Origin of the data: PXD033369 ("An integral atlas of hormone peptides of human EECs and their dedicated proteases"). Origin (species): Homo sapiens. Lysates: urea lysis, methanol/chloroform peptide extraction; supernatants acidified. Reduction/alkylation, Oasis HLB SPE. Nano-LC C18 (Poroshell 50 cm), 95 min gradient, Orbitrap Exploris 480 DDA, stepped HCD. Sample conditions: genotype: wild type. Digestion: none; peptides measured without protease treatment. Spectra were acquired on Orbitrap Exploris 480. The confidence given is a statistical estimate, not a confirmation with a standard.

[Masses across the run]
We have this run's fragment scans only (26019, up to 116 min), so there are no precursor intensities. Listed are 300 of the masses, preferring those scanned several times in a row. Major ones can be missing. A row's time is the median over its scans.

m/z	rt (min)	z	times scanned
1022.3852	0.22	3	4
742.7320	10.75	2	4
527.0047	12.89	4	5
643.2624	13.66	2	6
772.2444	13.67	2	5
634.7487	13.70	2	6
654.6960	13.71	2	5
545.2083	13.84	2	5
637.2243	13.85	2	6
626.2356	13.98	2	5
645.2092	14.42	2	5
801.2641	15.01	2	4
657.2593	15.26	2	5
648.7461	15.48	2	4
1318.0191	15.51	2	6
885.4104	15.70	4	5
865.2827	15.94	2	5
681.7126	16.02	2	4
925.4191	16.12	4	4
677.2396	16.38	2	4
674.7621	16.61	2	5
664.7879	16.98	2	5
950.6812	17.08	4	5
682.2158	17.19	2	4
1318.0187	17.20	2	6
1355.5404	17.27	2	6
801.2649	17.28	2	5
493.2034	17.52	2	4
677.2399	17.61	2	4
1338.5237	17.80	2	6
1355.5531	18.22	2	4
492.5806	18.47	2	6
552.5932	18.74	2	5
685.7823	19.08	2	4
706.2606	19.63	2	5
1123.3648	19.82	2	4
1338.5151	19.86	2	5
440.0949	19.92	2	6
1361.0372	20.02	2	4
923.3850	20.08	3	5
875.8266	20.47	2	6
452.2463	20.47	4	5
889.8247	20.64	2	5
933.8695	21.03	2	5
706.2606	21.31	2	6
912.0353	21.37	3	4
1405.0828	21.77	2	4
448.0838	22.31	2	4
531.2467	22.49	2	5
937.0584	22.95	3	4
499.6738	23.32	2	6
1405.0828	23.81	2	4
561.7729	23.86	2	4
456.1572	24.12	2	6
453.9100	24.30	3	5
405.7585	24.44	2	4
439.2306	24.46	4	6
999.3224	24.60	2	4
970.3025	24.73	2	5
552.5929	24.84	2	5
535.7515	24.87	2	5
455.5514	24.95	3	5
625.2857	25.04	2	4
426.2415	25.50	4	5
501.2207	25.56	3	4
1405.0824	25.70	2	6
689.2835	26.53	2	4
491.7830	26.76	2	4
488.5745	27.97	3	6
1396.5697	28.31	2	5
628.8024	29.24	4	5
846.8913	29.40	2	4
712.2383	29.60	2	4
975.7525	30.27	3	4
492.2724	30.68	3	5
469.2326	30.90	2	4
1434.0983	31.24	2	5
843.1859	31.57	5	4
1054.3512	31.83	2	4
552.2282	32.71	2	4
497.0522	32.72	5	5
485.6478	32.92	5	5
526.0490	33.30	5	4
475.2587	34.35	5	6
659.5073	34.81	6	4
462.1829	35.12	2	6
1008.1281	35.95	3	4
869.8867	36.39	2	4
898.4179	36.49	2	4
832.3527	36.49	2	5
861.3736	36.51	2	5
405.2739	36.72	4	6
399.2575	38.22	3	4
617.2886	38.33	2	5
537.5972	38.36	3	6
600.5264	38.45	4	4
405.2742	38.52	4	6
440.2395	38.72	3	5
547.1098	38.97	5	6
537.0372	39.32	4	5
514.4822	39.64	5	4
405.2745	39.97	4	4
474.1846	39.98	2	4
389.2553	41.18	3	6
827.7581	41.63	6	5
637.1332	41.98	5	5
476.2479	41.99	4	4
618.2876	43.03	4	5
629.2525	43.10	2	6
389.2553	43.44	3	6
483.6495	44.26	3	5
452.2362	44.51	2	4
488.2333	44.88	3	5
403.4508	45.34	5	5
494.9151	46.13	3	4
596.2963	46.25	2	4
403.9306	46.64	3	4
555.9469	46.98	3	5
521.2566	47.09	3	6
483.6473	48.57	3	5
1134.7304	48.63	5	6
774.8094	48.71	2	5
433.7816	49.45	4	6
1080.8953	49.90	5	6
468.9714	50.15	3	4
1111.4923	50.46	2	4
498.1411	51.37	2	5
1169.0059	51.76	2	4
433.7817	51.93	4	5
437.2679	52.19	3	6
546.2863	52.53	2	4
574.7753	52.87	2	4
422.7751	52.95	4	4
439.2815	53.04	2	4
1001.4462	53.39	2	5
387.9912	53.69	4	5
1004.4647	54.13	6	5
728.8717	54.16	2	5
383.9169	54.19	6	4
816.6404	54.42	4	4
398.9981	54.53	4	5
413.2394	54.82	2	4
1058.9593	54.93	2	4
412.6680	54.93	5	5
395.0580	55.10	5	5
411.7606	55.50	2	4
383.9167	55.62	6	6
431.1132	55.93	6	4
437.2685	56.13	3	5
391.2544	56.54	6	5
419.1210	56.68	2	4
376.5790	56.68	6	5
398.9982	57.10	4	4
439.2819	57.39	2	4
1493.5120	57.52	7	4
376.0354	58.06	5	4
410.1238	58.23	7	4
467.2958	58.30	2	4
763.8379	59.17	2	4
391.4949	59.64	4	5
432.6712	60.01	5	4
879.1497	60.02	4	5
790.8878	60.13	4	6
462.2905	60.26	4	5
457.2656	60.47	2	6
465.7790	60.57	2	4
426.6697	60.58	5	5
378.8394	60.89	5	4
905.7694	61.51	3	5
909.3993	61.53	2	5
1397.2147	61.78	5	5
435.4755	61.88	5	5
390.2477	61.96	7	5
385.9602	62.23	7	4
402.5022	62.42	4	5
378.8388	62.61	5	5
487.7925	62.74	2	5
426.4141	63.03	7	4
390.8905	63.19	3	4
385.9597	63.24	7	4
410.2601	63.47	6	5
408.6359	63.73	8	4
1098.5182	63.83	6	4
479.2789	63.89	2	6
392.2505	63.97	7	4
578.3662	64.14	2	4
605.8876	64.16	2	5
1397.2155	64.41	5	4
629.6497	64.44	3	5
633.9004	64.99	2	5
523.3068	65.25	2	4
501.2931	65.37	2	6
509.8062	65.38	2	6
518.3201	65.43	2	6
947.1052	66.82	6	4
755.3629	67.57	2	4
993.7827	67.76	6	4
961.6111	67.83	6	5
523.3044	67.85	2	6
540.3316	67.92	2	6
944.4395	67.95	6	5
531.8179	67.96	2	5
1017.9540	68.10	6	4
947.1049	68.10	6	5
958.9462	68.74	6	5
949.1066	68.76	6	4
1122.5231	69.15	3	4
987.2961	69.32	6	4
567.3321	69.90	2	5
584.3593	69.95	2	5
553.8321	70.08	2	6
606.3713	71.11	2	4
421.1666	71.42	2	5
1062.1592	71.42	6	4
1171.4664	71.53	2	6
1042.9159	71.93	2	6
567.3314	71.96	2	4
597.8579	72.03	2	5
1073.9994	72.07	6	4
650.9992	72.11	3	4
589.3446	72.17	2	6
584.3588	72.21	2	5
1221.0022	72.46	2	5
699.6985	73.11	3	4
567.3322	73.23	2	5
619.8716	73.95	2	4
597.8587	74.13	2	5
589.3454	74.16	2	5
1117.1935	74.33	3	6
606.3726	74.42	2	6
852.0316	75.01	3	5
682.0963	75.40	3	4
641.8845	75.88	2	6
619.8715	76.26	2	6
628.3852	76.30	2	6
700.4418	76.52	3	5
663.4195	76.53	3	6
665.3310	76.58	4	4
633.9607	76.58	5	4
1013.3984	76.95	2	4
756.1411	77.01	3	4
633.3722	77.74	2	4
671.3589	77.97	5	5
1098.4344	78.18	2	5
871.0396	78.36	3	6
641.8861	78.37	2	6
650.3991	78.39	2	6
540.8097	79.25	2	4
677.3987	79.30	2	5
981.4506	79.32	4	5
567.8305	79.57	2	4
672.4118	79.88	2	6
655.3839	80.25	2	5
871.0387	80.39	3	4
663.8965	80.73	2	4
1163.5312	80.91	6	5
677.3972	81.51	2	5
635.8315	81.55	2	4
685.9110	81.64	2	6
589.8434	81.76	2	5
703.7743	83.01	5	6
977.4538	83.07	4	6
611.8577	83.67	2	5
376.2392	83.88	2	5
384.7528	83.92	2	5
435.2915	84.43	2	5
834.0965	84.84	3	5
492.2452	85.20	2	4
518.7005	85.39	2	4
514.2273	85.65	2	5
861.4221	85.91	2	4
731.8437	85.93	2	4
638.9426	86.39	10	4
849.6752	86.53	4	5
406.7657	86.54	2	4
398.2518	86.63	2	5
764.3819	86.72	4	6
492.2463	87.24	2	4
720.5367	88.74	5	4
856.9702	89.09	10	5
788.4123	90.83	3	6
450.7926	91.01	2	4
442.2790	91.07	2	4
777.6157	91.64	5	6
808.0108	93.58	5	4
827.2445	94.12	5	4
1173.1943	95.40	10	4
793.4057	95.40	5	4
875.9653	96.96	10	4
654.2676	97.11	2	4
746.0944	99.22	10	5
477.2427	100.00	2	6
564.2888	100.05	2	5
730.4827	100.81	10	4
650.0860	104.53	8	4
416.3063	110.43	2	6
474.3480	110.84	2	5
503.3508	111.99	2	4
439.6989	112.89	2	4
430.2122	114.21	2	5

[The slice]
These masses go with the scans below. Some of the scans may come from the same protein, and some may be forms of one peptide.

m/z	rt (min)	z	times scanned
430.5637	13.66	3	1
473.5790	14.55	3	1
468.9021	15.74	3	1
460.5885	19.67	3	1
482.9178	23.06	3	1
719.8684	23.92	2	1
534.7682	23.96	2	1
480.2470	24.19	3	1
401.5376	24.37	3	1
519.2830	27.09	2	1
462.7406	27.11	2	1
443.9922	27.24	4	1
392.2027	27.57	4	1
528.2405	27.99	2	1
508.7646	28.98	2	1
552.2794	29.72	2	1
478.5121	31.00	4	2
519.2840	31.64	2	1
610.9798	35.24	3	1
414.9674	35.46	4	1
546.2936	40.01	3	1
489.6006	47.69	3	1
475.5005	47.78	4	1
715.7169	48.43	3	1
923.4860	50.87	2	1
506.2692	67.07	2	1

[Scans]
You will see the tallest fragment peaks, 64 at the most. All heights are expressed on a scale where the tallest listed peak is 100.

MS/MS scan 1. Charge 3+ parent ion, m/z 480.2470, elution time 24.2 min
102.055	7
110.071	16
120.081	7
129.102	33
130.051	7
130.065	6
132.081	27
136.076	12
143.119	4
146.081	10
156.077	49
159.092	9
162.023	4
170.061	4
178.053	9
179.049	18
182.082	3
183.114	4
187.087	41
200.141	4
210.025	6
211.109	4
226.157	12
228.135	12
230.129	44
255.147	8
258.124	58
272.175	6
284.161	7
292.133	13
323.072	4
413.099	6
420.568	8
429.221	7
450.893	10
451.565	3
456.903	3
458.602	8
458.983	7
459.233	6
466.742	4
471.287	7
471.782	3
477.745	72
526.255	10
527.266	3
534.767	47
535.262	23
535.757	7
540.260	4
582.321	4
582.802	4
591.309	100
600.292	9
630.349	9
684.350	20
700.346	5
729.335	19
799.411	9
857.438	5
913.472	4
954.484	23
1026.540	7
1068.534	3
Candidate peptides:
1. AWINPKEGC[+57.0215]KVH 99%
From: Retinoic acid receptor responder protein 1 (RARRES1, P49788)
Fragment annotation: E immonium (102.055), H immonium (110.071), y1 (156.077), W immonium (159.092), int. IN-28 (200.141), int. PK (226.157), int. IN (228.135), a2 (230.129), y2 (255.147), b2 (258.124), y5-17^2 (292.133), y7^2 (429.221), y8^2 (477.745), y9-17^2 (526.255), y9^2 (534.767), y10-17^2 (582.802), y10^2 (591.309), y5 (600.292), y11^2 (684.350), int. PKEGC[+57.0215]K (700.346), y6 (729.335), y7 (857.438), y8 (954.484), y9 (1068.534)

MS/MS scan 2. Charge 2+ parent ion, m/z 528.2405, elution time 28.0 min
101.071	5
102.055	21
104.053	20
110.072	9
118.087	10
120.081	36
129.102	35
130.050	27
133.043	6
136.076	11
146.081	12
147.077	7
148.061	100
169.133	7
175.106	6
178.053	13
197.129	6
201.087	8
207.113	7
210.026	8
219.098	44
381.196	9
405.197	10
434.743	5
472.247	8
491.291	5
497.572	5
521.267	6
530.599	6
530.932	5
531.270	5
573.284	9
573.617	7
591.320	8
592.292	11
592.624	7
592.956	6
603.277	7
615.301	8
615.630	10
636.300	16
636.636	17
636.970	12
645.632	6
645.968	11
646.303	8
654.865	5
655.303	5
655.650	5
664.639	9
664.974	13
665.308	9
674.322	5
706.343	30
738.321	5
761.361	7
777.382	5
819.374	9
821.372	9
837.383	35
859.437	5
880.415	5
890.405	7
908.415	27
Candidate peptides:
1. FSKVEDMAE 99%
From: Myosin-9 (MYH9, P35579) (or a close relative)
Fragment annotation: E immonium (102.055), M immonium (104.053), F immonium (120.081), y1-18 (130.050), y1 (148.061), y2-18 (201.087), a2 (207.113), y2 (219.098), b5 (591.320), b6 (706.343), b7-18 (819.374), y7 (821.372), b7 (837.383), b8-18 (890.405), b8 (908.415)

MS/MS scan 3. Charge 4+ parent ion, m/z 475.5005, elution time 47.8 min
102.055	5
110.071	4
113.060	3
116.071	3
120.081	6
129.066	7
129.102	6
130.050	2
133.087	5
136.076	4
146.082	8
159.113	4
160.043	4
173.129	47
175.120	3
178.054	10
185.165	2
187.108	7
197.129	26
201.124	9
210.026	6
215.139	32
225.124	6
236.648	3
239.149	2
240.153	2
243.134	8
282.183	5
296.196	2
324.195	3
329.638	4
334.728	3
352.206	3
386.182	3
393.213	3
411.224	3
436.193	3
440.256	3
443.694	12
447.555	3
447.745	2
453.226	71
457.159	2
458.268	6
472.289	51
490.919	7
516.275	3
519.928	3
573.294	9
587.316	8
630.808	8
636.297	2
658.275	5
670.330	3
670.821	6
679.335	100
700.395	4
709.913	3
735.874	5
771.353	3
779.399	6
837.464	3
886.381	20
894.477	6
Candidate peptides:
1. EIVSIPDNHGHIDPSLR 99%
From: Retinoic acid receptor responder protein 1 (RARRES1, P49788)
Fragment annotation: a1 (102.055), H immonium (110.071), int. VS-28 (159.113), int. SI-28 (173.129), y1 (175.120), int. VS (187.108), int. SI (201.124), a2 (215.139), b2-18 (225.124), y4^2 (236.648), b2 (243.134), b3-18 (324.195), b4-18 (411.224), y8^2 (447.745), y12^3 (453.226), y4 (472.289), y13^3 (490.919), y9^2 (516.275), y14^3 (519.928), y10^2 (573.294), y5 (587.316), y11^2 (630.808), int. PDNHGH (658.275), y12-18^2 (670.330), y12-17^2 (670.821), y12^2 (679.335), y6 (700.395), y13^2 (735.874), y14^2 (779.399), y7 (837.464), y8 (894.477)

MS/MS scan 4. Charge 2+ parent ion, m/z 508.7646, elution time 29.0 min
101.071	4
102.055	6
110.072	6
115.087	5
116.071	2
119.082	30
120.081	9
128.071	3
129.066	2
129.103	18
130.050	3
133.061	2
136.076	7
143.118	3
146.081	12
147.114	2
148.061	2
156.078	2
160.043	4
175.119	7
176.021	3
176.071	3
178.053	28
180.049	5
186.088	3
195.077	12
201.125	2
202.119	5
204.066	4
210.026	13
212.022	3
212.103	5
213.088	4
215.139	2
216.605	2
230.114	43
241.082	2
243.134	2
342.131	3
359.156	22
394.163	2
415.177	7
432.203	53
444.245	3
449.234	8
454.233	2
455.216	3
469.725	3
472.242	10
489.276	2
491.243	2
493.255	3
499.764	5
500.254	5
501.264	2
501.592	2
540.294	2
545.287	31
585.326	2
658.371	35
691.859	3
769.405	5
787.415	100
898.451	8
Candidate peptides:
1. TQEIIPC[+57.0215]R 99%
From: Retinoic acid receptor responder protein 1 (RARRES1, P49788)
Fragment annotation: Q immonium (101.071), E immonium (102.055), y1 (175.119), a2 (202.119), b2-18 (212.103), b2-17 (213.088), int. EI-28 (215.139), b2 (230.114), int. EI (243.134), b3-17 (342.131), b3 (359.156), y3-17 (415.177), y3 (432.203), a4 (444.245), y7-18^2 (449.234), b4-18 (454.233), b4-17 (455.216), b4 (472.242), precursor-18^2 (499.764), precursor-17^2 (500.254), y4 (545.287), b5 (585.326), y5 (658.371), y6-18 (769.405), y6 (787.415), y7-17 (898.451)

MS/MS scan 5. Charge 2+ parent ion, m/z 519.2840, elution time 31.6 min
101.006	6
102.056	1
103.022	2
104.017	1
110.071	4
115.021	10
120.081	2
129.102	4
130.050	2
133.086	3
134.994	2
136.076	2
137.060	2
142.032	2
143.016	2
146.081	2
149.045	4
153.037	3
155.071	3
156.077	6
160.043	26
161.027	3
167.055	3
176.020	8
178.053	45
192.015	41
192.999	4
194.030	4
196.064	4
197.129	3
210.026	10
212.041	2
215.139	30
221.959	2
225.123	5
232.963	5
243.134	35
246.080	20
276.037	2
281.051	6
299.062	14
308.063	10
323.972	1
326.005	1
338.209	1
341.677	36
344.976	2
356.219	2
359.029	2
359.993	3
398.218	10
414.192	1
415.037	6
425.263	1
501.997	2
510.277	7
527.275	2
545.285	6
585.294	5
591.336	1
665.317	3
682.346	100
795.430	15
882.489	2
Candidate peptides:
1. EIIPC[+57.0215]RIH 99%
From: Retinoic acid receptor responder protein 1 (RARRES1, P49788)
Fragment annotation: a1 (102.056), H immonium (110.071), y1 (156.077), a2 (215.139), b2-18 (225.123), b2 (243.134), b3-18 (338.209), y5^2 (341.677), b3 (356.219), y6^2 (398.218), int. PC[+57.0215]R (414.192), y3 (425.263), precursor-18^2 (510.277), int. IPC[+57.0215]R (527.275), y4 (585.294), y5-17 (665.317), y5 (682.346), y6 (795.430), b7 (882.489)

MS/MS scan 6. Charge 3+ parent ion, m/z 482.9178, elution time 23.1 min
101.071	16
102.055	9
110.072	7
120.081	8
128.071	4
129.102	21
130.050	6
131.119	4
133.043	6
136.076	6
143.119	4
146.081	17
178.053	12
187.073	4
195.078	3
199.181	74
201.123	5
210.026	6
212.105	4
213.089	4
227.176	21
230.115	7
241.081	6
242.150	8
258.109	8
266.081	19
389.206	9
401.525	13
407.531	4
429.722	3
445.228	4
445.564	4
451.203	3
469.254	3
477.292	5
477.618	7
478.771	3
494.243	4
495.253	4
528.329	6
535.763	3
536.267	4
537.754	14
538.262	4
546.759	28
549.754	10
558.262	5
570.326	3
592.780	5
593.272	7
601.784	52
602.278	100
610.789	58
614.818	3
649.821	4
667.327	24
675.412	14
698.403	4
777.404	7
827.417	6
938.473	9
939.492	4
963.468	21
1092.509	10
Candidate peptides:
1. LLQEGEGRLGKC[+57.0215]S 99%
From: Retinoic acid receptor responder protein 1 (RARRES1, P49788)
Fragment annotation: Q immonium (101.071), E immonium (102.055), C(cam) immonium (133.043), int. EG (187.073), a2 (199.181), b2 (227.176), int. QE-28 (230.115), int. LQ (242.150), int. QE (258.109), y2 (266.081), y7^2 (389.206), y11^3 (407.531), y10-18^2 (537.754), y10^2 (546.759), y11-18^2 (601.784), y11-17^2 (602.278), y11^2 (610.789), y12^2 (667.327), y7 (777.404), y9 (963.468), y10 (1092.509)

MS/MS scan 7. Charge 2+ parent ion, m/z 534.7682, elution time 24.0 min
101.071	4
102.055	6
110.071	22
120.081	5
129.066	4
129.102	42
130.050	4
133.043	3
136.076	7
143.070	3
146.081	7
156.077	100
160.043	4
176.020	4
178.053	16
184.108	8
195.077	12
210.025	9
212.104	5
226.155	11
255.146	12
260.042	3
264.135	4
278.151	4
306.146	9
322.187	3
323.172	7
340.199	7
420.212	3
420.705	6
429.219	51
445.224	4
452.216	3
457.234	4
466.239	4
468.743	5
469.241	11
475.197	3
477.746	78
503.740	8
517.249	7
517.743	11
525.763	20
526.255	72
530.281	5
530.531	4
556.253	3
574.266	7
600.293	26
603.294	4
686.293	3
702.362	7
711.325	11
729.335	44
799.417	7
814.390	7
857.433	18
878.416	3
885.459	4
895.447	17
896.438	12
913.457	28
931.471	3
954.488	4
Compared with scan 1, the neutral mass is about 370.20 Da lighter. Recurring here: scan 1's y1, y2, y5, y6, y7, y7^2, y8 and y8^2.
Candidate peptides:
1. NPKEGC[+57.0215]KVH 99%
From: Retinoic acid receptor responder protein 1 (RARRES1, P49788)
Fragment annotation: E immonium (102.055), H immonium (110.071), C(cam) immonium (133.043), y1 (156.077), a2 (184.108), b2-17 (195.077), b2 (212.104), int. PK (226.155), y2 (255.146), b3-18 (322.187), b3-17 (323.172), b3 (340.199), y7-18^2 (420.212), y7-17^2 (420.705), y7^2 (429.219), int. GC[+57.0215]KV (445.224), b4-17 (452.216), b8^2 (457.234), y8-18^2 (468.743), b4 (469.241), int. KEGC[+57.0215] (475.197), y8^2 (477.746), precursor-18^2 (525.763), y5 (600.293), b6 (686.293), y6-18 (711.325), y6 (729.335), b7 (814.390), y7 (857.433), a8 (885.459), b8-18 (895.447), b8-17 (896.438), b8 (913.457), y8 (954.488)

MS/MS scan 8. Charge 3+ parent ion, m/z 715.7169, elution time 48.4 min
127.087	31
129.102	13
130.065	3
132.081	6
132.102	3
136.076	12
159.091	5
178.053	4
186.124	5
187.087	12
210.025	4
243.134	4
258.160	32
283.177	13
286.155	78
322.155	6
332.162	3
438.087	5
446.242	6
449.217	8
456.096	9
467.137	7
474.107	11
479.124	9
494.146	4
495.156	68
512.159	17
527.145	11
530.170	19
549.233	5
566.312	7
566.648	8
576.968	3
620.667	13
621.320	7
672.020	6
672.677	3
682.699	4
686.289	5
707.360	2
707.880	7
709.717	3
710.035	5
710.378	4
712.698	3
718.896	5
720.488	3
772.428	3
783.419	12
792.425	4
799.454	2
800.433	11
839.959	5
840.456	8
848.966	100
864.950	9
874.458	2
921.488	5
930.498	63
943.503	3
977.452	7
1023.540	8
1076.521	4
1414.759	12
Candidate peptides:
1. VWYPGKPLKVKYHC[+57.0215]QEL 99%
From: Retinoic acid receptor responder protein 1 (RARRES1, P49788)
Fragment annotation: y1 (132.102), Y immonium (136.076), W immonium (159.091), int. GK (186.124), y2-18 (243.134), a2 (258.160), int. PGK (283.177), b2 (286.155), int. YPGK (446.242), b3 (449.217), y4 (549.233), y14^3 (566.312), y14^3 isotope (566.648), y15^3 (620.667), y5 (686.289), y11^2 (707.880), precursor-18^3 (709.717), precursor-17^3 (710.035), y13^2 (800.433), y14-18^2 (839.959), y14-17^2 (840.456), y14^2 (848.966), y15-18^2 (921.488), y15^2 (930.498), y7 (977.452), y16^2 (1023.540), y8 (1076.521), y11 (1414.759)

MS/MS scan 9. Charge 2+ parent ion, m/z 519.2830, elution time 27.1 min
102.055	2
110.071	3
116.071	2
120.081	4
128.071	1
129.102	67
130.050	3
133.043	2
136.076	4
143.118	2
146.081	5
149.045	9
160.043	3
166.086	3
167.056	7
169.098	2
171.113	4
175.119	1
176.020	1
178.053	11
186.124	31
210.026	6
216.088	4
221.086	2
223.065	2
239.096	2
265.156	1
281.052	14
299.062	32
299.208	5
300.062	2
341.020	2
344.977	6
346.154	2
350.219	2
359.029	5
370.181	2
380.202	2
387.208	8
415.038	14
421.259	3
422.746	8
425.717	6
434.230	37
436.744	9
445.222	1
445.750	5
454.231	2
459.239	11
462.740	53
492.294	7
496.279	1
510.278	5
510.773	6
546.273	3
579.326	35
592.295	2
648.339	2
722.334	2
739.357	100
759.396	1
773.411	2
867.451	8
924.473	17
Candidate peptides:
1. LGKC[+57.0215]SARVF 99%
From: Retinoic acid receptor responder protein 1 (RARRES1, P49788)
Fragment annotation: F immonium (120.081), C(cam) immonium (133.043), a2 (143.118), y1 (166.086), b2 (171.113), int. GK (186.124), y2 (265.156), b3 (299.208), int. GKC[+57.0215] (346.154), y6^2 (370.181), b7^2 (387.208), y3 (421.259), y7-17^2 (425.717), y7^2 (434.230), b8^2 (436.744), y8-17^2 (454.231), b4 (459.239), y8^2 (462.740), y4 (492.294), precursor-18^2 (510.278), precursor-17^2 (510.773), b5 (546.273), y5 (579.326), y6-17 (722.334), y6 (739.357), b7 (773.411), y7 (867.451), y8 (924.473)

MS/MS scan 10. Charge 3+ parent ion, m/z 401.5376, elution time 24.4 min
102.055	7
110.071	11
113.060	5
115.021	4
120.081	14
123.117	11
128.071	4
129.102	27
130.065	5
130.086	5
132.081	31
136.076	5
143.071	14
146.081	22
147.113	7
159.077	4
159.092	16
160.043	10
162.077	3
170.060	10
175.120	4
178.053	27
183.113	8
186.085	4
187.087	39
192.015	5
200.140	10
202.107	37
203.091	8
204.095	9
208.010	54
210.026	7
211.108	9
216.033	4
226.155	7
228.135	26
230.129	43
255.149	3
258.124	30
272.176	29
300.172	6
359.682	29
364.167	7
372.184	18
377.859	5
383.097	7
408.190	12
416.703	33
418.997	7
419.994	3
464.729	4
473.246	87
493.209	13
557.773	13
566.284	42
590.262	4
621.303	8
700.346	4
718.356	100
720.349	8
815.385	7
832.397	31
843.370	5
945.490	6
Compared with scan 1, this peptide measures about 236.13 Da lighter. The peaks in common include that scan's b2. Moved by the same mass, divided by the ion's charge: scan 1's y5 to 364.167 (y3 here), y6 to 493.209 (y4 here), y7 to 621.303 (y5 here), y8 to 718.356 (y6 here), y8^2 to 359.682 (y6^2 here).
Candidate peptides:
1. AWINPKEGC[+57.0215]K 99%
From: Retinoic acid receptor responder protein 1 (RARRES1, P49788)
Fragment annotation: E immonium (102.055), y1-18 (129.102), y1-17 (130.086), y1 (147.113), W immonium (159.092), int. IN-28 (200.140), int. PK (226.155), int. IN (228.135), a2 (230.129), b2 (258.124), int. WI-28 (272.176), int. WI (300.172), y6^2 (359.682), y3 (364.167), y9^3 (377.859), y7-17^2 (408.190), y7^2 (416.703), y8-17^2 (464.729), y8^2 (473.246), y4 (493.209), y9-17^2 (557.773), y9^2 (566.284), y5 (621.303), y6-18 (700.346), y6 (718.356), y7 (832.397), y8 (945.490)

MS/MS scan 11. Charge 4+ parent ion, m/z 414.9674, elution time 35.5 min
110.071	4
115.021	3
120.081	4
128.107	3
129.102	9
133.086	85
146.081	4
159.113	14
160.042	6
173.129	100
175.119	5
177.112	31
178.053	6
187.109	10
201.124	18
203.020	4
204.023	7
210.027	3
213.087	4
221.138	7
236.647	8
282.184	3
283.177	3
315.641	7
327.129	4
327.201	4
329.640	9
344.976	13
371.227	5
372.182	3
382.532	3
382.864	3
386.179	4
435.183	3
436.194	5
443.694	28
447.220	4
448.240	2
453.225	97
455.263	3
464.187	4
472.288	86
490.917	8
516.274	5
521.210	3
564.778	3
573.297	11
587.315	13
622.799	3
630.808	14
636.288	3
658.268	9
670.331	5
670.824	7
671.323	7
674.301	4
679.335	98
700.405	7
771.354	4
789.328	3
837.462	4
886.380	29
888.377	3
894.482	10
Relative to scan 3, the neutral mass is about 242.13 Da lighter. The peaks in common include that scan's y7, y8, y9^2, y10^2, y11^2, y12^2, y12^3 and y13^3.
Candidate peptides:
1. VSIPDNHGHIDPSLR 99%
From: Retinoic acid receptor responder protein 1 (RARRES1, P49788)
Fragment annotation: H immonium (110.071), a2 (159.113), int. SI-28 (173.129), y1 (175.119), b2 (187.109), int. SI (201.124), int. PD (213.087), y4^2 (236.647), b3-18 (282.184), int. PDN (327.129), y10^3 (382.532), y10^3 isotope (382.864), y12^3 (453.225), y4-17 (455.263), int. PDNH (464.187), y4 (472.288), y13^3 (490.917), y9^2 (516.274), int. PDNHG (521.210), y10-17^2 (564.778), y10^2 (573.297), y5 (587.315), y11^2 (630.808), int. PDNHGH (658.268), y12-18^2 (670.331), y12-17^2 (670.824), y12-17^2 isotope (671.323), y12^2 (679.335), y6 (700.405), y7 (837.462), y8 (894.482)

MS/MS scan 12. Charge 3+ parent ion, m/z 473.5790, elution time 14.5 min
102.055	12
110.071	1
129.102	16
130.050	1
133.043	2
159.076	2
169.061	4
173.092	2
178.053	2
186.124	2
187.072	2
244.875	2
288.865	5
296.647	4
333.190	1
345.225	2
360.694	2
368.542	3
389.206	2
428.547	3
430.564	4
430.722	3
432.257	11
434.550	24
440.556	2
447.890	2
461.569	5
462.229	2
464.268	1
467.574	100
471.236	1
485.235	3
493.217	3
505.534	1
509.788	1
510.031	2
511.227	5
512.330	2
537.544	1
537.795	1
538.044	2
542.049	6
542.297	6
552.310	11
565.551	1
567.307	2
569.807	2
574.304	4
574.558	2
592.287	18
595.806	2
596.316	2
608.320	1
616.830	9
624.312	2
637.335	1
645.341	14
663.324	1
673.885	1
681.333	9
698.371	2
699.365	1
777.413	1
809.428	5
Candidate peptides:
1. EGEGRLGKC[+57.0215]SARV 99%
From: Retinoic acid receptor responder protein 1 (RARRES1, P49788)
Fragment annotation: a1 (102.055), C(cam) immonium (133.043), a2 (159.076), b2-18 (169.061), int. GK (186.124), b2 (187.072), y5^2 (296.647), y3 (345.225), y6^2 (360.694), y10^3 (368.542), y7^2 (389.206), y12^3 (430.564), y4 (432.257), precursor-18^3 (467.574), b9-18^2 (485.235), b5-18 (511.227), y10^2 (552.310), y5 (592.287), y11-17^2 (608.320), y11^2 (616.830), b6-18 (624.312), y12^2 (645.341), b7-18 (681.333), y7 (777.413), b8-18 (809.428)

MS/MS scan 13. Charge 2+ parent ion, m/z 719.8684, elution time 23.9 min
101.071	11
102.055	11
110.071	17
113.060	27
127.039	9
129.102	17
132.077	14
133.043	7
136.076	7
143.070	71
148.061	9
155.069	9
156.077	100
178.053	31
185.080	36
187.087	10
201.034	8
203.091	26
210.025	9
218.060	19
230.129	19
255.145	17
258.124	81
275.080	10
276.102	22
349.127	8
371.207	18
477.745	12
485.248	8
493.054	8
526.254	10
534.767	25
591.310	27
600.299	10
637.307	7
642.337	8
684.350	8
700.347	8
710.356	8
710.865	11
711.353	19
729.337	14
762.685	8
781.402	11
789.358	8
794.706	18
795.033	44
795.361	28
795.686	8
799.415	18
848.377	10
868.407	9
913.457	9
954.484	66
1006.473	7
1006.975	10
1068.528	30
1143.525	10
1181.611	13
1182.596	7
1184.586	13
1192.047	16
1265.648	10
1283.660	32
The same neutral mass as scan 1, at another charge and at about the same time. Recurring here: scan 1's y5, y6, y8, y8^2, y9, y9^2, y10^2 and y11^2.
Candidate peptides:
1. AWINPKEGC[+57.0215]KVH 99%
From: Retinoic acid receptor responder protein 1 (RARRES1, P49788)
Fragment annotation: E immonium (102.055), H immonium (110.071), C(cam) immonium (133.043), y1 (156.077), int. GC[+57.0215] (218.060), a2 (230.129), y2 (255.145), b2 (258.124), b3 (371.207), y8^2 (477.745), b4 (485.248), y9^2 (534.767), y10^2 (591.310), y5 (600.299), b11^2 (642.337), y11^2 (684.350), int. PKEGC[+57.0215]K (700.347), precursor-18^2 (710.865), precursor-17^2 (711.353), y6 (729.337), y8 (954.484), y9 (1068.528), y10 (1181.611), b10 (1184.586), b11-18 (1265.648), b11 (1283.660)

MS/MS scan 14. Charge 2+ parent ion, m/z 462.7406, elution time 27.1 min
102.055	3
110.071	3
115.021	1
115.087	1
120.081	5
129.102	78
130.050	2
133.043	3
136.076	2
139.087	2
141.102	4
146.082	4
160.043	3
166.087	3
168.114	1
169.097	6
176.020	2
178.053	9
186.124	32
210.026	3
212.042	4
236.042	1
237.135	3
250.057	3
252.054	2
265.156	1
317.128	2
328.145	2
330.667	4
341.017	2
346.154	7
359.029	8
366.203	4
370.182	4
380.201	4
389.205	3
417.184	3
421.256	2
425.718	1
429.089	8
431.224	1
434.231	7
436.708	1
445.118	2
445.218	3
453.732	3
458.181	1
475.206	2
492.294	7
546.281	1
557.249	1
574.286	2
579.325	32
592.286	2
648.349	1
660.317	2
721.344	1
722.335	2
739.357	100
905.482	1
Relative to scan 9, the neutral mass is about 113.08 Da lighter. The peaks in common include scan 9's y1, y2, y3, y4, y5, y6, y6^2 and y7^2. Moved by the same mass, divided by the ion's charge: that scan's b3 to 186.124 (b2 here), b4 to 346.154 (b3 here), b7^2 to 330.667 (b6^2 here), b8^2 to 380.201 (b7^2 here).
Candidate peptides:
1. GKC[+57.0215]SARVF 99%
From: Retinoic acid receptor responder protein 1 (RARRES1, P49788)
Fragment annotation: F immonium (120.081), C(cam) immonium (133.043), y1 (166.087), b2-18 (168.114), b2-17 (169.097), b2 (186.124), y2 (265.156), b3-18 (328.145), b6^2 (330.667), b3 (346.154), y6^2 (370.182), b7^2 (380.201), y3 (421.256), y7-17^2 (425.718), y7^2 (434.231), precursor-18^2 (453.732), int. C[+57.0215]SAR (475.206), y4 (492.294), y5 (579.325), y6-18 (721.344), y6-17 (722.335), y6 (739.357)

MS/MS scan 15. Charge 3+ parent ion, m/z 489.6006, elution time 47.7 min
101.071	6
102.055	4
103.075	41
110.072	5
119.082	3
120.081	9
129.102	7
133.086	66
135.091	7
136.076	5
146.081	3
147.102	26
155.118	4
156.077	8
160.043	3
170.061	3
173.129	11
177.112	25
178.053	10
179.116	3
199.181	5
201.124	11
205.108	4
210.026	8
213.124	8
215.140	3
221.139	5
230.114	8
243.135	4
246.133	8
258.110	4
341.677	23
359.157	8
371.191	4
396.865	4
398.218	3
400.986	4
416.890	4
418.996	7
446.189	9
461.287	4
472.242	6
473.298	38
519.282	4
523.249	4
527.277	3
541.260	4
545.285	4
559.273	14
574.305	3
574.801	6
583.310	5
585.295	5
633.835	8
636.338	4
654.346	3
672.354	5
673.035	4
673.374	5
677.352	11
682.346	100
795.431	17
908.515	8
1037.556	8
Against scan 5, the neutral mass is about 429.23 Da heavier. Shared peaks include that scan's y1, y4, y5, y5^2, y6 and y6^2. Moved by the same mass: scan 5's b2 to 672.354 (b6 here).
Candidate peptides:
1. LSTQEIIPC[+57.0215]RIH 99%
From: Retinoic acid receptor responder protein 1 (RARRES1, P49788)
Fragment annotation: Q immonium (101.071), E immonium (102.055), H immonium (110.072), y1 (156.077), a2 (173.129), b2 (201.124), int. EI-28 (215.140), int. TQ (230.114), int. EI (243.135), int. QE (258.110), y5^2 (341.677), int. TQE (359.157), int. QEI (371.191), y6^2 (398.218), int. STQE (446.189), int. TQEI (472.242), y8^2 (519.282), int. IPC[+57.0215]R (527.277), b5-18 (541.260), b5 (559.273), y9-18^2 (574.305), y9-17^2 (574.801), y9^2 (583.310), y4 (585.295), y10^2 (633.835), b6-18 (654.346), b6 (672.354), y11^2 (677.352), y5 (682.346), y6 (795.431), y7 (908.515), y8 (1037.556)

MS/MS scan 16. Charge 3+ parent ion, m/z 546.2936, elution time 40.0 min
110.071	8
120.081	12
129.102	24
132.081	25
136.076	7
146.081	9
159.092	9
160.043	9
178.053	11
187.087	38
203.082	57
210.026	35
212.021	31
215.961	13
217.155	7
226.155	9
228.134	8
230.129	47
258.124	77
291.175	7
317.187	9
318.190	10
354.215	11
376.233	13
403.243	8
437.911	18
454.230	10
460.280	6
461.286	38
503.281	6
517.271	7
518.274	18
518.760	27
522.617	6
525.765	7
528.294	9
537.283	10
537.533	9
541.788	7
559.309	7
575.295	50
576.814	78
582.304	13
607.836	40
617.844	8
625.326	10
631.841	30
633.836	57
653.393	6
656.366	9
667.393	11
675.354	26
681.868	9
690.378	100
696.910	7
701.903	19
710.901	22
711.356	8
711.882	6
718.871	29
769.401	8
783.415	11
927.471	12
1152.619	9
Against scan 13, this peptide measures about 198.14 Da heavier. Recurring here: scan 13's b2. Shifted by that mass, divided by the ion's charge: scan 13's y1 to 354.215 (y3 here), y6 to 927.471 (y8 here), y8 to 1152.619 (y10 here), y8^2 to 576.814 (y10^2 here), y9^2 to 633.836 (y11^2 here).
Candidate peptides:
1. AWINPKEGC[+57.0215]KVHVV 99%
From: Retinoic acid receptor responder protein 1 (RARRES1, P49788)
Fragment annotation: H immonium (110.071), W immonium (159.092), y2 (217.155), a2 (230.129), b2 (258.124), y3 (354.215), y13^3 (522.617), y10^2 (576.814), b5 (582.304), y11-17^2 (625.326), y11^2 (633.836), y12-17^2 (681.868), y12^2 (690.378), y13^2 (783.415), y8 (927.471), y10 (1152.619)

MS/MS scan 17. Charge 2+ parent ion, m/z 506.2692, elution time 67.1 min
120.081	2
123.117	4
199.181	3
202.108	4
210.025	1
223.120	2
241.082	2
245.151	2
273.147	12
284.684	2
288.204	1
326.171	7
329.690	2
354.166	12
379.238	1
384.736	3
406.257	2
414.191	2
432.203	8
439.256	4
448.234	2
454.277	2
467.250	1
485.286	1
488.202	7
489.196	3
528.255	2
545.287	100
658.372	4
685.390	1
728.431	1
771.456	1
Candidate peptides:
1. [-17.0265]-QEIIPC[+57.0215]RI 99%
From: Retinoic acid receptor responder protein 1 (RARRES1, P49788)
Fragment annotation: b2 (241.082), y4^2 (273.147), y2 (288.204), a3 (326.171), y5^2 (329.690), b3 (354.166), int. PC[+57.0215]R (414.191), a4 (439.256), y3 (448.234), b4 (467.250), y4-17 (528.255), y4 (545.287), y5 (658.372), y6 (771.456)

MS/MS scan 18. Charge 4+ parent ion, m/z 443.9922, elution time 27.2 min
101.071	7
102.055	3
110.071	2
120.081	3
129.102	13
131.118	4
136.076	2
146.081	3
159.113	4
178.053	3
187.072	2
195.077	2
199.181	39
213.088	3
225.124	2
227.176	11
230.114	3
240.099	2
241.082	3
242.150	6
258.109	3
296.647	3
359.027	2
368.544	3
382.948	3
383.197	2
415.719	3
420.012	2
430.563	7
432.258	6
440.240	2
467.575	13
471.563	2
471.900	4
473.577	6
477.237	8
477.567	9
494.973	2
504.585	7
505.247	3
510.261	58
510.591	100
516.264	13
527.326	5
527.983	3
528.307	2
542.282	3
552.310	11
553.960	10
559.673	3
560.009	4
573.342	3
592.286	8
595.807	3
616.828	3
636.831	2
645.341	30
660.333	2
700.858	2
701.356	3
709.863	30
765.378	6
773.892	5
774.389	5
Compared with scan 6, this peptide measures about 326.21 Da heavier. Recurring here: that scan's b2. Moved by the same mass, divided by the ion's charge: that scan's y2 to 592.286 (y5 here), y7^2 to 552.310 (y10^2 here), y10^2 to 709.863 (y13^2 here), y11^2 to 773.892 (y14^2 here), y11^3 to 516.264 (y14^3 here).
Candidate peptides:
1. LLQEGEGRLGKC[+57.0215]SARV 99%
From: Retinoic acid receptor responder protein 1 (RARRES1, P49788)
Fragment annotation: Q immonium (101.071), E immonium (102.055), a2 (199.181), b2 (227.176), y5^2 (296.647), y10^3 (368.544), y15^4 (415.719), y12^3 (430.563), y4 (432.258), y13^3 (473.577), y14^3 (516.264), y10^2 (552.310), y15^3 (553.960), y5 (592.286), y11^2 (616.828), y12-17^2 (636.831), y12^2 (645.341), y13-18^2 (700.858), y13-17^2 (701.356), y13^2 (709.863), y14-17^2 (765.378), y14^2 (773.892), y14^2 isotope (774.389)

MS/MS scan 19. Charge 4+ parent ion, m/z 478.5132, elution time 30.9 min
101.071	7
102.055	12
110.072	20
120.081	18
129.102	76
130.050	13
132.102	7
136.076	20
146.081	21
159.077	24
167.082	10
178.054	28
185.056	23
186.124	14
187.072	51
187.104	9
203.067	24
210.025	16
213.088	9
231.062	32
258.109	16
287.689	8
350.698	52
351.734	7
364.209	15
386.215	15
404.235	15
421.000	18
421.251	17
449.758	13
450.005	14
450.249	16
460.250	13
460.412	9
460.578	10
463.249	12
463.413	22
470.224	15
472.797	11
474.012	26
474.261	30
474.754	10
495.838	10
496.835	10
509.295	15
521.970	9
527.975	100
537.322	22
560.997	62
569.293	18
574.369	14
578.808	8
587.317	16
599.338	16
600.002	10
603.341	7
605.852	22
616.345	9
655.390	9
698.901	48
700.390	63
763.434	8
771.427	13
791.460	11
Candidate peptides:
1. DDVGKSVHELEKSKRAL 99%
From: Myosin-9 (MYH9, P35579)
Fragment annotation: E immonium (102.055), H immonium (110.072), y1 (132.102), a2 (203.067), b2 (231.062), y5^2 (287.689), y6^2 (351.734), y10^3 (404.235), y15^4 (421.000), y15^4 isotope (421.251), y16^4 (449.758), y16^4 isotope (450.005), y8^2 (472.797), precursor-18^4 (474.012), precursor-17^4 (474.261), y14^3 (527.975), y9^2 (537.322), y15^3 (560.997), y5 (574.369), y16^3 (599.338), y10^2 (605.852), y11^2 (655.390), y12^2 (698.901), y14^2 (791.460)

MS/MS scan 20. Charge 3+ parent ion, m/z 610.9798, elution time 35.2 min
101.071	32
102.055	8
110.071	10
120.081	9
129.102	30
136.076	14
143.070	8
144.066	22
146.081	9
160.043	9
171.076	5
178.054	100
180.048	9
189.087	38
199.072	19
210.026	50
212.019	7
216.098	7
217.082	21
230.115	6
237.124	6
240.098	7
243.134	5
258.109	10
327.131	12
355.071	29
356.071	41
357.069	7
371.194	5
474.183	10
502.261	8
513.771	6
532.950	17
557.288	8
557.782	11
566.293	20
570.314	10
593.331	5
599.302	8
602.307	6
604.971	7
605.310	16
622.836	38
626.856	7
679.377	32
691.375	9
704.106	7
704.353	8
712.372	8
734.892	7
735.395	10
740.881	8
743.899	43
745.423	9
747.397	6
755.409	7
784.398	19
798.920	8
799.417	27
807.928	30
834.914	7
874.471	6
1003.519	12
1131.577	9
Candidate peptides:
1. DTQELLQEENRQKLS 99%
From: Myosin-9 (MYH9, P35579)
Fragment annotation: Q immonium (101.071), E immonium (102.055), a2 (189.087), b2-18 (199.072), b2 (217.082), int. TQ (230.115), int. QE-18 (240.098), int. EL (243.134), int. QE (258.109), b3-18 (327.131), int. QEL (371.194), b4 (474.183), y8^2 (502.261), y9-18^2 (557.288), y9-17^2 (557.782), y9^2 (566.293), precursor-18^3 (604.971), y10^2 (622.836), y11^2 (679.377), y12-18^2 (734.892), y12-18^2 isotope (735.395), y12^2 (743.899), y13-18^2 (798.920), y13-17^2 (799.417), y13^2 (807.928), y7 (874.471), y8 (1003.519), y9 (1131.577)

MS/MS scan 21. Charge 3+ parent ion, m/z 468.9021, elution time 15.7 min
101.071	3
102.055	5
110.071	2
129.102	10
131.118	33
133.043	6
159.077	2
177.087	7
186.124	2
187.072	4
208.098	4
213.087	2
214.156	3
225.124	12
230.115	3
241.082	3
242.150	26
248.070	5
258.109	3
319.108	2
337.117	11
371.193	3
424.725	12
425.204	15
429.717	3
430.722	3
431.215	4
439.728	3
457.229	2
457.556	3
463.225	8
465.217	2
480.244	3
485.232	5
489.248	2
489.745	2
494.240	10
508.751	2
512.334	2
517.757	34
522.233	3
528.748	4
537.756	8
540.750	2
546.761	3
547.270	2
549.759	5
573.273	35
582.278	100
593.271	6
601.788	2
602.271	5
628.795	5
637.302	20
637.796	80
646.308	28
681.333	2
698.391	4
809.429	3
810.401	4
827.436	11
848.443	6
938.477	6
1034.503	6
Candidate peptides:
1. LQEGEGRLGKC[+57.0215]SA 99%
From: Retinoic acid receptor responder protein 1 (RARRES1, P49788)
Fragment annotation: Q immonium (101.071), E immonium (102.055), C(cam) immonium (133.043), y2-18 (159.077), y2 (177.087), int. GK (186.124), int. EG (187.072), a2 (214.156), b2-17 (225.124), int. QE-28 (230.115), b2 (242.150), int. C[+57.0215]S (248.070), int. QE (258.109), y3-18 (319.108), y3 (337.117), b3 (371.193), y8^2 (424.725), precursor-17^3 (463.225), y4 (465.217), y9-18^2 (480.244), y9^2 (489.248), y9^2 isotope (489.745), y10-18^2 (508.751), y10^2 (517.757), y5 (522.233), y11-18^2 (573.273), y11^2 (582.278), y12-18^2 (637.302), y12-17^2 (637.796), y12^2 (646.308), y8 (848.443), y10 (1034.503)

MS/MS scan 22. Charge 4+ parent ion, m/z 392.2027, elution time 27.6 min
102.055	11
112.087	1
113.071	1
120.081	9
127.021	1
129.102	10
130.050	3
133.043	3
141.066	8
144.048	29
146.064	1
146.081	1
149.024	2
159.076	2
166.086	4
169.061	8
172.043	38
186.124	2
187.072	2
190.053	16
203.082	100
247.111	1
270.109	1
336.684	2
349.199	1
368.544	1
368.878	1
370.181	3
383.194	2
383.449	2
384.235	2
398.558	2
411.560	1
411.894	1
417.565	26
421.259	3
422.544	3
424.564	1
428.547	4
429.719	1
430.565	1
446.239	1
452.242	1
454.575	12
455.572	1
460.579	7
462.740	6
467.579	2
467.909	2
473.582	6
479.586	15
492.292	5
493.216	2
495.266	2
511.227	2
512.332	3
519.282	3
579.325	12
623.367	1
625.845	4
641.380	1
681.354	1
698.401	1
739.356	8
Relative to scan 12, the neutral mass is about 147.07 Da heavier. The peaks in common include that scan's b2. Moved by the same mass, divided by the ion's charge: that scan's y3 to 492.292 (y4 here), y4 to 579.325 (y5 here), y5 to 739.356 (y6 here), y5^2 to 370.181 (y6^2 here), y7^2 to 462.740 (y8^2 here).
Candidate peptides:
1. EGEGRLGKC[+57.0215]SARVF 99%
From: Retinoic acid receptor responder protein 1 (RARRES1, P49788)
Fragment annotation: a1 (102.055), R-17 immonium (112.087), F immonium (120.081), C(cam) immonium (133.043), a2 (159.076), y1 (166.086), b2-18 (169.061), b2 (187.072), y6^2 (370.181), int. GRLG (384.235), y10^3 (398.558), y11^3 (417.565), y3 (421.259), y12^3 (460.579), y8^2 (462.740), b13^3 (467.579), y13^3 (479.586), y4 (492.292), b5-18 (511.227), y9^2 (519.282), y5 (579.325), y11^2 (625.845), y12-18^2 (681.354), y6 (739.356)

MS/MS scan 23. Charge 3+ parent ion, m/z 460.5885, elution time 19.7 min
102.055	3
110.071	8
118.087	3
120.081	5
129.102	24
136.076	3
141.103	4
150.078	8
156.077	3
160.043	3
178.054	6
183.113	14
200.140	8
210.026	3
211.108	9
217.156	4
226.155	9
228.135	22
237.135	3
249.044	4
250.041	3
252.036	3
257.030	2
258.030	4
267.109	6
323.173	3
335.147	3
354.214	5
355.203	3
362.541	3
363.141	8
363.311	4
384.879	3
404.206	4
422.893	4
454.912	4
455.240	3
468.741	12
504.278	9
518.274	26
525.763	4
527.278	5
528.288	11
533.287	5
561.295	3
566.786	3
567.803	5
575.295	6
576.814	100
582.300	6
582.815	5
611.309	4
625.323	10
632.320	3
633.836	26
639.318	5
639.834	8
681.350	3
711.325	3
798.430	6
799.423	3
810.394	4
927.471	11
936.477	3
Compared with scan 16, the neutral mass is about 257.12 Da lighter. Shared peaks include scan 16's y2, y3, y10^2 and y11^2.
Candidate peptides:
1. INPKEGC[+57.0215]KVHVV 99%
From: Retinoic acid receptor responder protein 1 (RARRES1, P49788)
Fragment annotation: E immonium (102.055), H immonium (110.071), y1 (118.087), a2 (200.140), b2-17 (211.108), y2 (217.156), int. PK (226.155), b2 (228.135), int. VH (237.135), y3 (354.214), y10^3 (384.879), y11^3 (422.893), precursor-17^3 (454.912), b8-18^2 (455.240), y9^2 (528.288), y10-18^2 (567.803), y10^2 (576.814), b10^2 (582.300), y11-17^2 (625.323), y11^2 (633.836), y7 (798.430), b8 (927.471)

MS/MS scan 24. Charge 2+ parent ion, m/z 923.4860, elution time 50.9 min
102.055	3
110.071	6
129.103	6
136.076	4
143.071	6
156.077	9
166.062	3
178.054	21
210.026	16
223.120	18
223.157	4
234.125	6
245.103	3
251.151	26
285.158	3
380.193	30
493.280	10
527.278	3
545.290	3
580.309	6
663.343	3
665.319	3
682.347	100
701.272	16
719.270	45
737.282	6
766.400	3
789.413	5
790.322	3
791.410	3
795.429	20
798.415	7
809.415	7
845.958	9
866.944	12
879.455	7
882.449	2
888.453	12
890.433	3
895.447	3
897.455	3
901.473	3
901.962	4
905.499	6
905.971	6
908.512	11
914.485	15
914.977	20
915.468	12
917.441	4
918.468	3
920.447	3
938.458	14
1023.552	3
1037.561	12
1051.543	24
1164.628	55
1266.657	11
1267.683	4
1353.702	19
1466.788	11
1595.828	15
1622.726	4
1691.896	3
Relative to scan 15, this peptide measures about 379.18 Da heavier. The peaks in common include scan 15's y1, y5, y6, y7 and y8. Shifted by that mass, divided by the ion's charge: scan 15's b2 to 580.309 (b5 here), b5 to 938.458 (b8 here), b6 to 1051.543 (b9 here), y11^2 to 866.944 (y14^2 here).
Candidate peptides:
1. LHELSTQEIIPC[+57.0215]RIH 99%
From: Retinoic acid receptor responder protein 1 (RARRES1, P49788)
Fragment annotation: E immonium (102.055), H immonium (110.071), y1 (156.077), a2 (223.157), b2 (251.151), b3 (380.193), b4 (493.280), int. IPC[+57.0215]R (527.278), b5 (580.309), b6-18 (663.343), y5-17 (665.319), y5 (682.347), b13^2 (789.413), b7-18 (791.410), y6 (795.429), y13^2 (798.415), b7 (809.415), b14^2 (845.958), y14^2 (866.944), y7 (908.512), precursor-18^2 (914.485), precursor-17^2 (914.977), b8-18 (920.447), b8 (938.458), a9 (1023.552), y8 (1037.561), b9 (1051.543), b10 (1164.628), y10 (1266.657), y11 (1353.702), y12 (1466.788), y13 (1595.828)

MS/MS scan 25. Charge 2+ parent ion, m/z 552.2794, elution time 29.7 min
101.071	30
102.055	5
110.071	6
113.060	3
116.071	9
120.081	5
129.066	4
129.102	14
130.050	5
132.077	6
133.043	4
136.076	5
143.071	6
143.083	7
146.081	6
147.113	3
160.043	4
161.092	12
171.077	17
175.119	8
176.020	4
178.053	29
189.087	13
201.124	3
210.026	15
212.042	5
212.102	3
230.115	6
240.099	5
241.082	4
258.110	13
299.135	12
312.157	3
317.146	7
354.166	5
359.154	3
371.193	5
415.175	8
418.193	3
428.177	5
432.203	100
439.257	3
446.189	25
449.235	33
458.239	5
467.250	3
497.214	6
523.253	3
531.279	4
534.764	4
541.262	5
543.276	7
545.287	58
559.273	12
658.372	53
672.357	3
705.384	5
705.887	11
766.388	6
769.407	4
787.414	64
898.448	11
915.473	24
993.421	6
Against scan 4, this peptide measures about 87.03 Da heavier. Recurring here: that scan's y1, y3, y4, y5 and y6. Moved by the same mass: that scan's b2 to 317.146 (b3 here), b3 to 446.189 (b4 here), b4 to 559.273 (b5 here), b5 to 672.357 (b6 here).
Candidate peptides:
1. STQEIIPC[+57.0215]R 99%
From: Retinoic acid receptor responder protein 1 (RARRES1, P49788)
Fragment annotation: Q immonium (101.071), E immonium (102.055), C(cam) immonium (133.043), a2 (161.092), b2-18 (171.077), y1 (175.119), b2 (189.087), int. TQ-18 (212.102), int. TQ (230.115), int. QE-18 (240.099), int. QE (258.110), b3-18 (299.135), b3 (317.146), int. TQE (359.154), int. QEI (371.193), y3-17 (415.175), a4 (418.193), b4-18 (428.177), y3 (432.203), b4 (446.189), y7-18^2 (449.235), y7^2 (458.239), a5 (531.279), b5-18 (541.262), precursor-18^2 (543.276), y4 (545.287), b5 (559.273), y5 (658.372), b6 (672.357), b7 (769.407), y6 (787.414), y7-17 (898.448), y7 (915.473)

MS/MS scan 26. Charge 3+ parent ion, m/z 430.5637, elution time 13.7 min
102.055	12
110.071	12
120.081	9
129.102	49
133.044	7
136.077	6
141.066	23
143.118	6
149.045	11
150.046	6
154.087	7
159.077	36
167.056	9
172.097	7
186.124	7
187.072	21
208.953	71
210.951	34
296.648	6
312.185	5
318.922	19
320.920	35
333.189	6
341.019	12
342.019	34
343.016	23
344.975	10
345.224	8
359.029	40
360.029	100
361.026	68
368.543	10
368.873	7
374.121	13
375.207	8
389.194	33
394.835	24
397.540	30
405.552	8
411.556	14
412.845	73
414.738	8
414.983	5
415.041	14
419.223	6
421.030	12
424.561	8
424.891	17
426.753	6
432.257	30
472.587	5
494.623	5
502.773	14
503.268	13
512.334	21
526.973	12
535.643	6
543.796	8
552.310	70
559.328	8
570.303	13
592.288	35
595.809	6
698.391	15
Relative to scan 12, the neutral mass is about 129.05 Da lighter. Recurring here: scan 12's y3, y4, y5, y5^2, y10^2 and y10^3.
Candidate peptides:
1. GEGRLGKC[+57.0215]SARV 90%
From: Retinoic acid receptor responder protein 1 (RARRES1, P49788)
Fragment annotation: E immonium (102.055), C(cam) immonium (133.044), a2 (159.077), b2 (187.072), y5^2 (296.648), y3 (345.224), y10^3 (368.543), y11^3 (411.556), precursor-18^3 (424.561), precursor-17^3 (424.891), y4 (432.257), y10-17^2 (543.796), y10^2 (552.310), b6 (570.303), y5 (592.288), b7 (698.391)

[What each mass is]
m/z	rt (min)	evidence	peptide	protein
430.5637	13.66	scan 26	GEGRLGKC[+57.0215]SARV	RARRES1
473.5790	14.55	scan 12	EGEGRLGKC[+57.0215]SARV	RARRES1
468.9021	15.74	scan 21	LQEGEGRLGKC[+57.0215]SA	RARRES1
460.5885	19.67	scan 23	INPKEGC[+57.0215]KVHVV	RARRES1
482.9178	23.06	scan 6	LLQEGEGRLGKC[+57.0215]S	RARRES1
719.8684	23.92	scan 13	AWINPKEGC[+57.0215]KVH	RARRES1
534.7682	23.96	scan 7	NPKEGC[+57.0215]KVH	RARRES1
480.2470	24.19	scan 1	AWINPKEGC[+57.0215]KVH	RARRES1
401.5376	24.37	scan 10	AWINPKEGC[+57.0215]K	RARRES1
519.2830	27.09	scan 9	LGKC[+57.0215]SARVF	RARRES1
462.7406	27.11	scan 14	GKC[+57.0215]SARVF	RARRES1
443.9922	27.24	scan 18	LLQEGEGRLGKC[+57.0215]SARV	RARRES1
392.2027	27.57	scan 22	EGEGRLGKC[+57.0215]SARVF	RARRES1
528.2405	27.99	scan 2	FSKVEDMAE	MYH9 (or a close relative)
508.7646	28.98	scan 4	TQEIIPC[+57.0215]R	RARRES1
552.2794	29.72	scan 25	STQEIIPC[+57.0215]R	RARRES1
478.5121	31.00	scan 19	DDVGKSVHELEKSKRAL	MYH9
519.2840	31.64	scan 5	EIIPC[+57.0215]RIH	RARRES1
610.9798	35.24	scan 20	DTQELLQEENRQKLS	MYH9
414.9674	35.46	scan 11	VSIPDNHGHIDPSLR	RARRES1
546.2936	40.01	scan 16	AWINPKEGC[+57.0215]KVHVV	RARRES1
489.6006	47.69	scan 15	LSTQEIIPC[+57.0215]RIH	RARRES1
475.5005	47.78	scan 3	EIVSIPDNHGHIDPSLR	RARRES1
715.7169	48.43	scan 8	VWYPGKPLKVKYHC[+57.0215]QEL	RARRES1
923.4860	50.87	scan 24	LHELSTQEIIPC[+57.0215]RIH	RARRES1
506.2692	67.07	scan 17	[-17.0265]-QEIIPC[+57.0215]RI	RARRES1

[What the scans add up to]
- Scans 1, 3, 4, 5, 6, 7, 8, 9, 10, 11, 12, 13, 14, 15, 16, 17, 18, 21, 22, 23, 24, 25 and 26: 22 peptides of Retinoic acid receptor responder protein 1 (RARRES1, P49788). These scans cover residues 91-104, 115-131, 173-189, 239-253 and 255-271 of its 294 residues.
- Scans 2, 19 and 20: 3 peptides of Myosin-9 (MYH9, P35579). These scans cover residues 80-88, 1312-1326 and 1514-1530 of its 1960 residues. 1 of the peptides could also come from a close relative.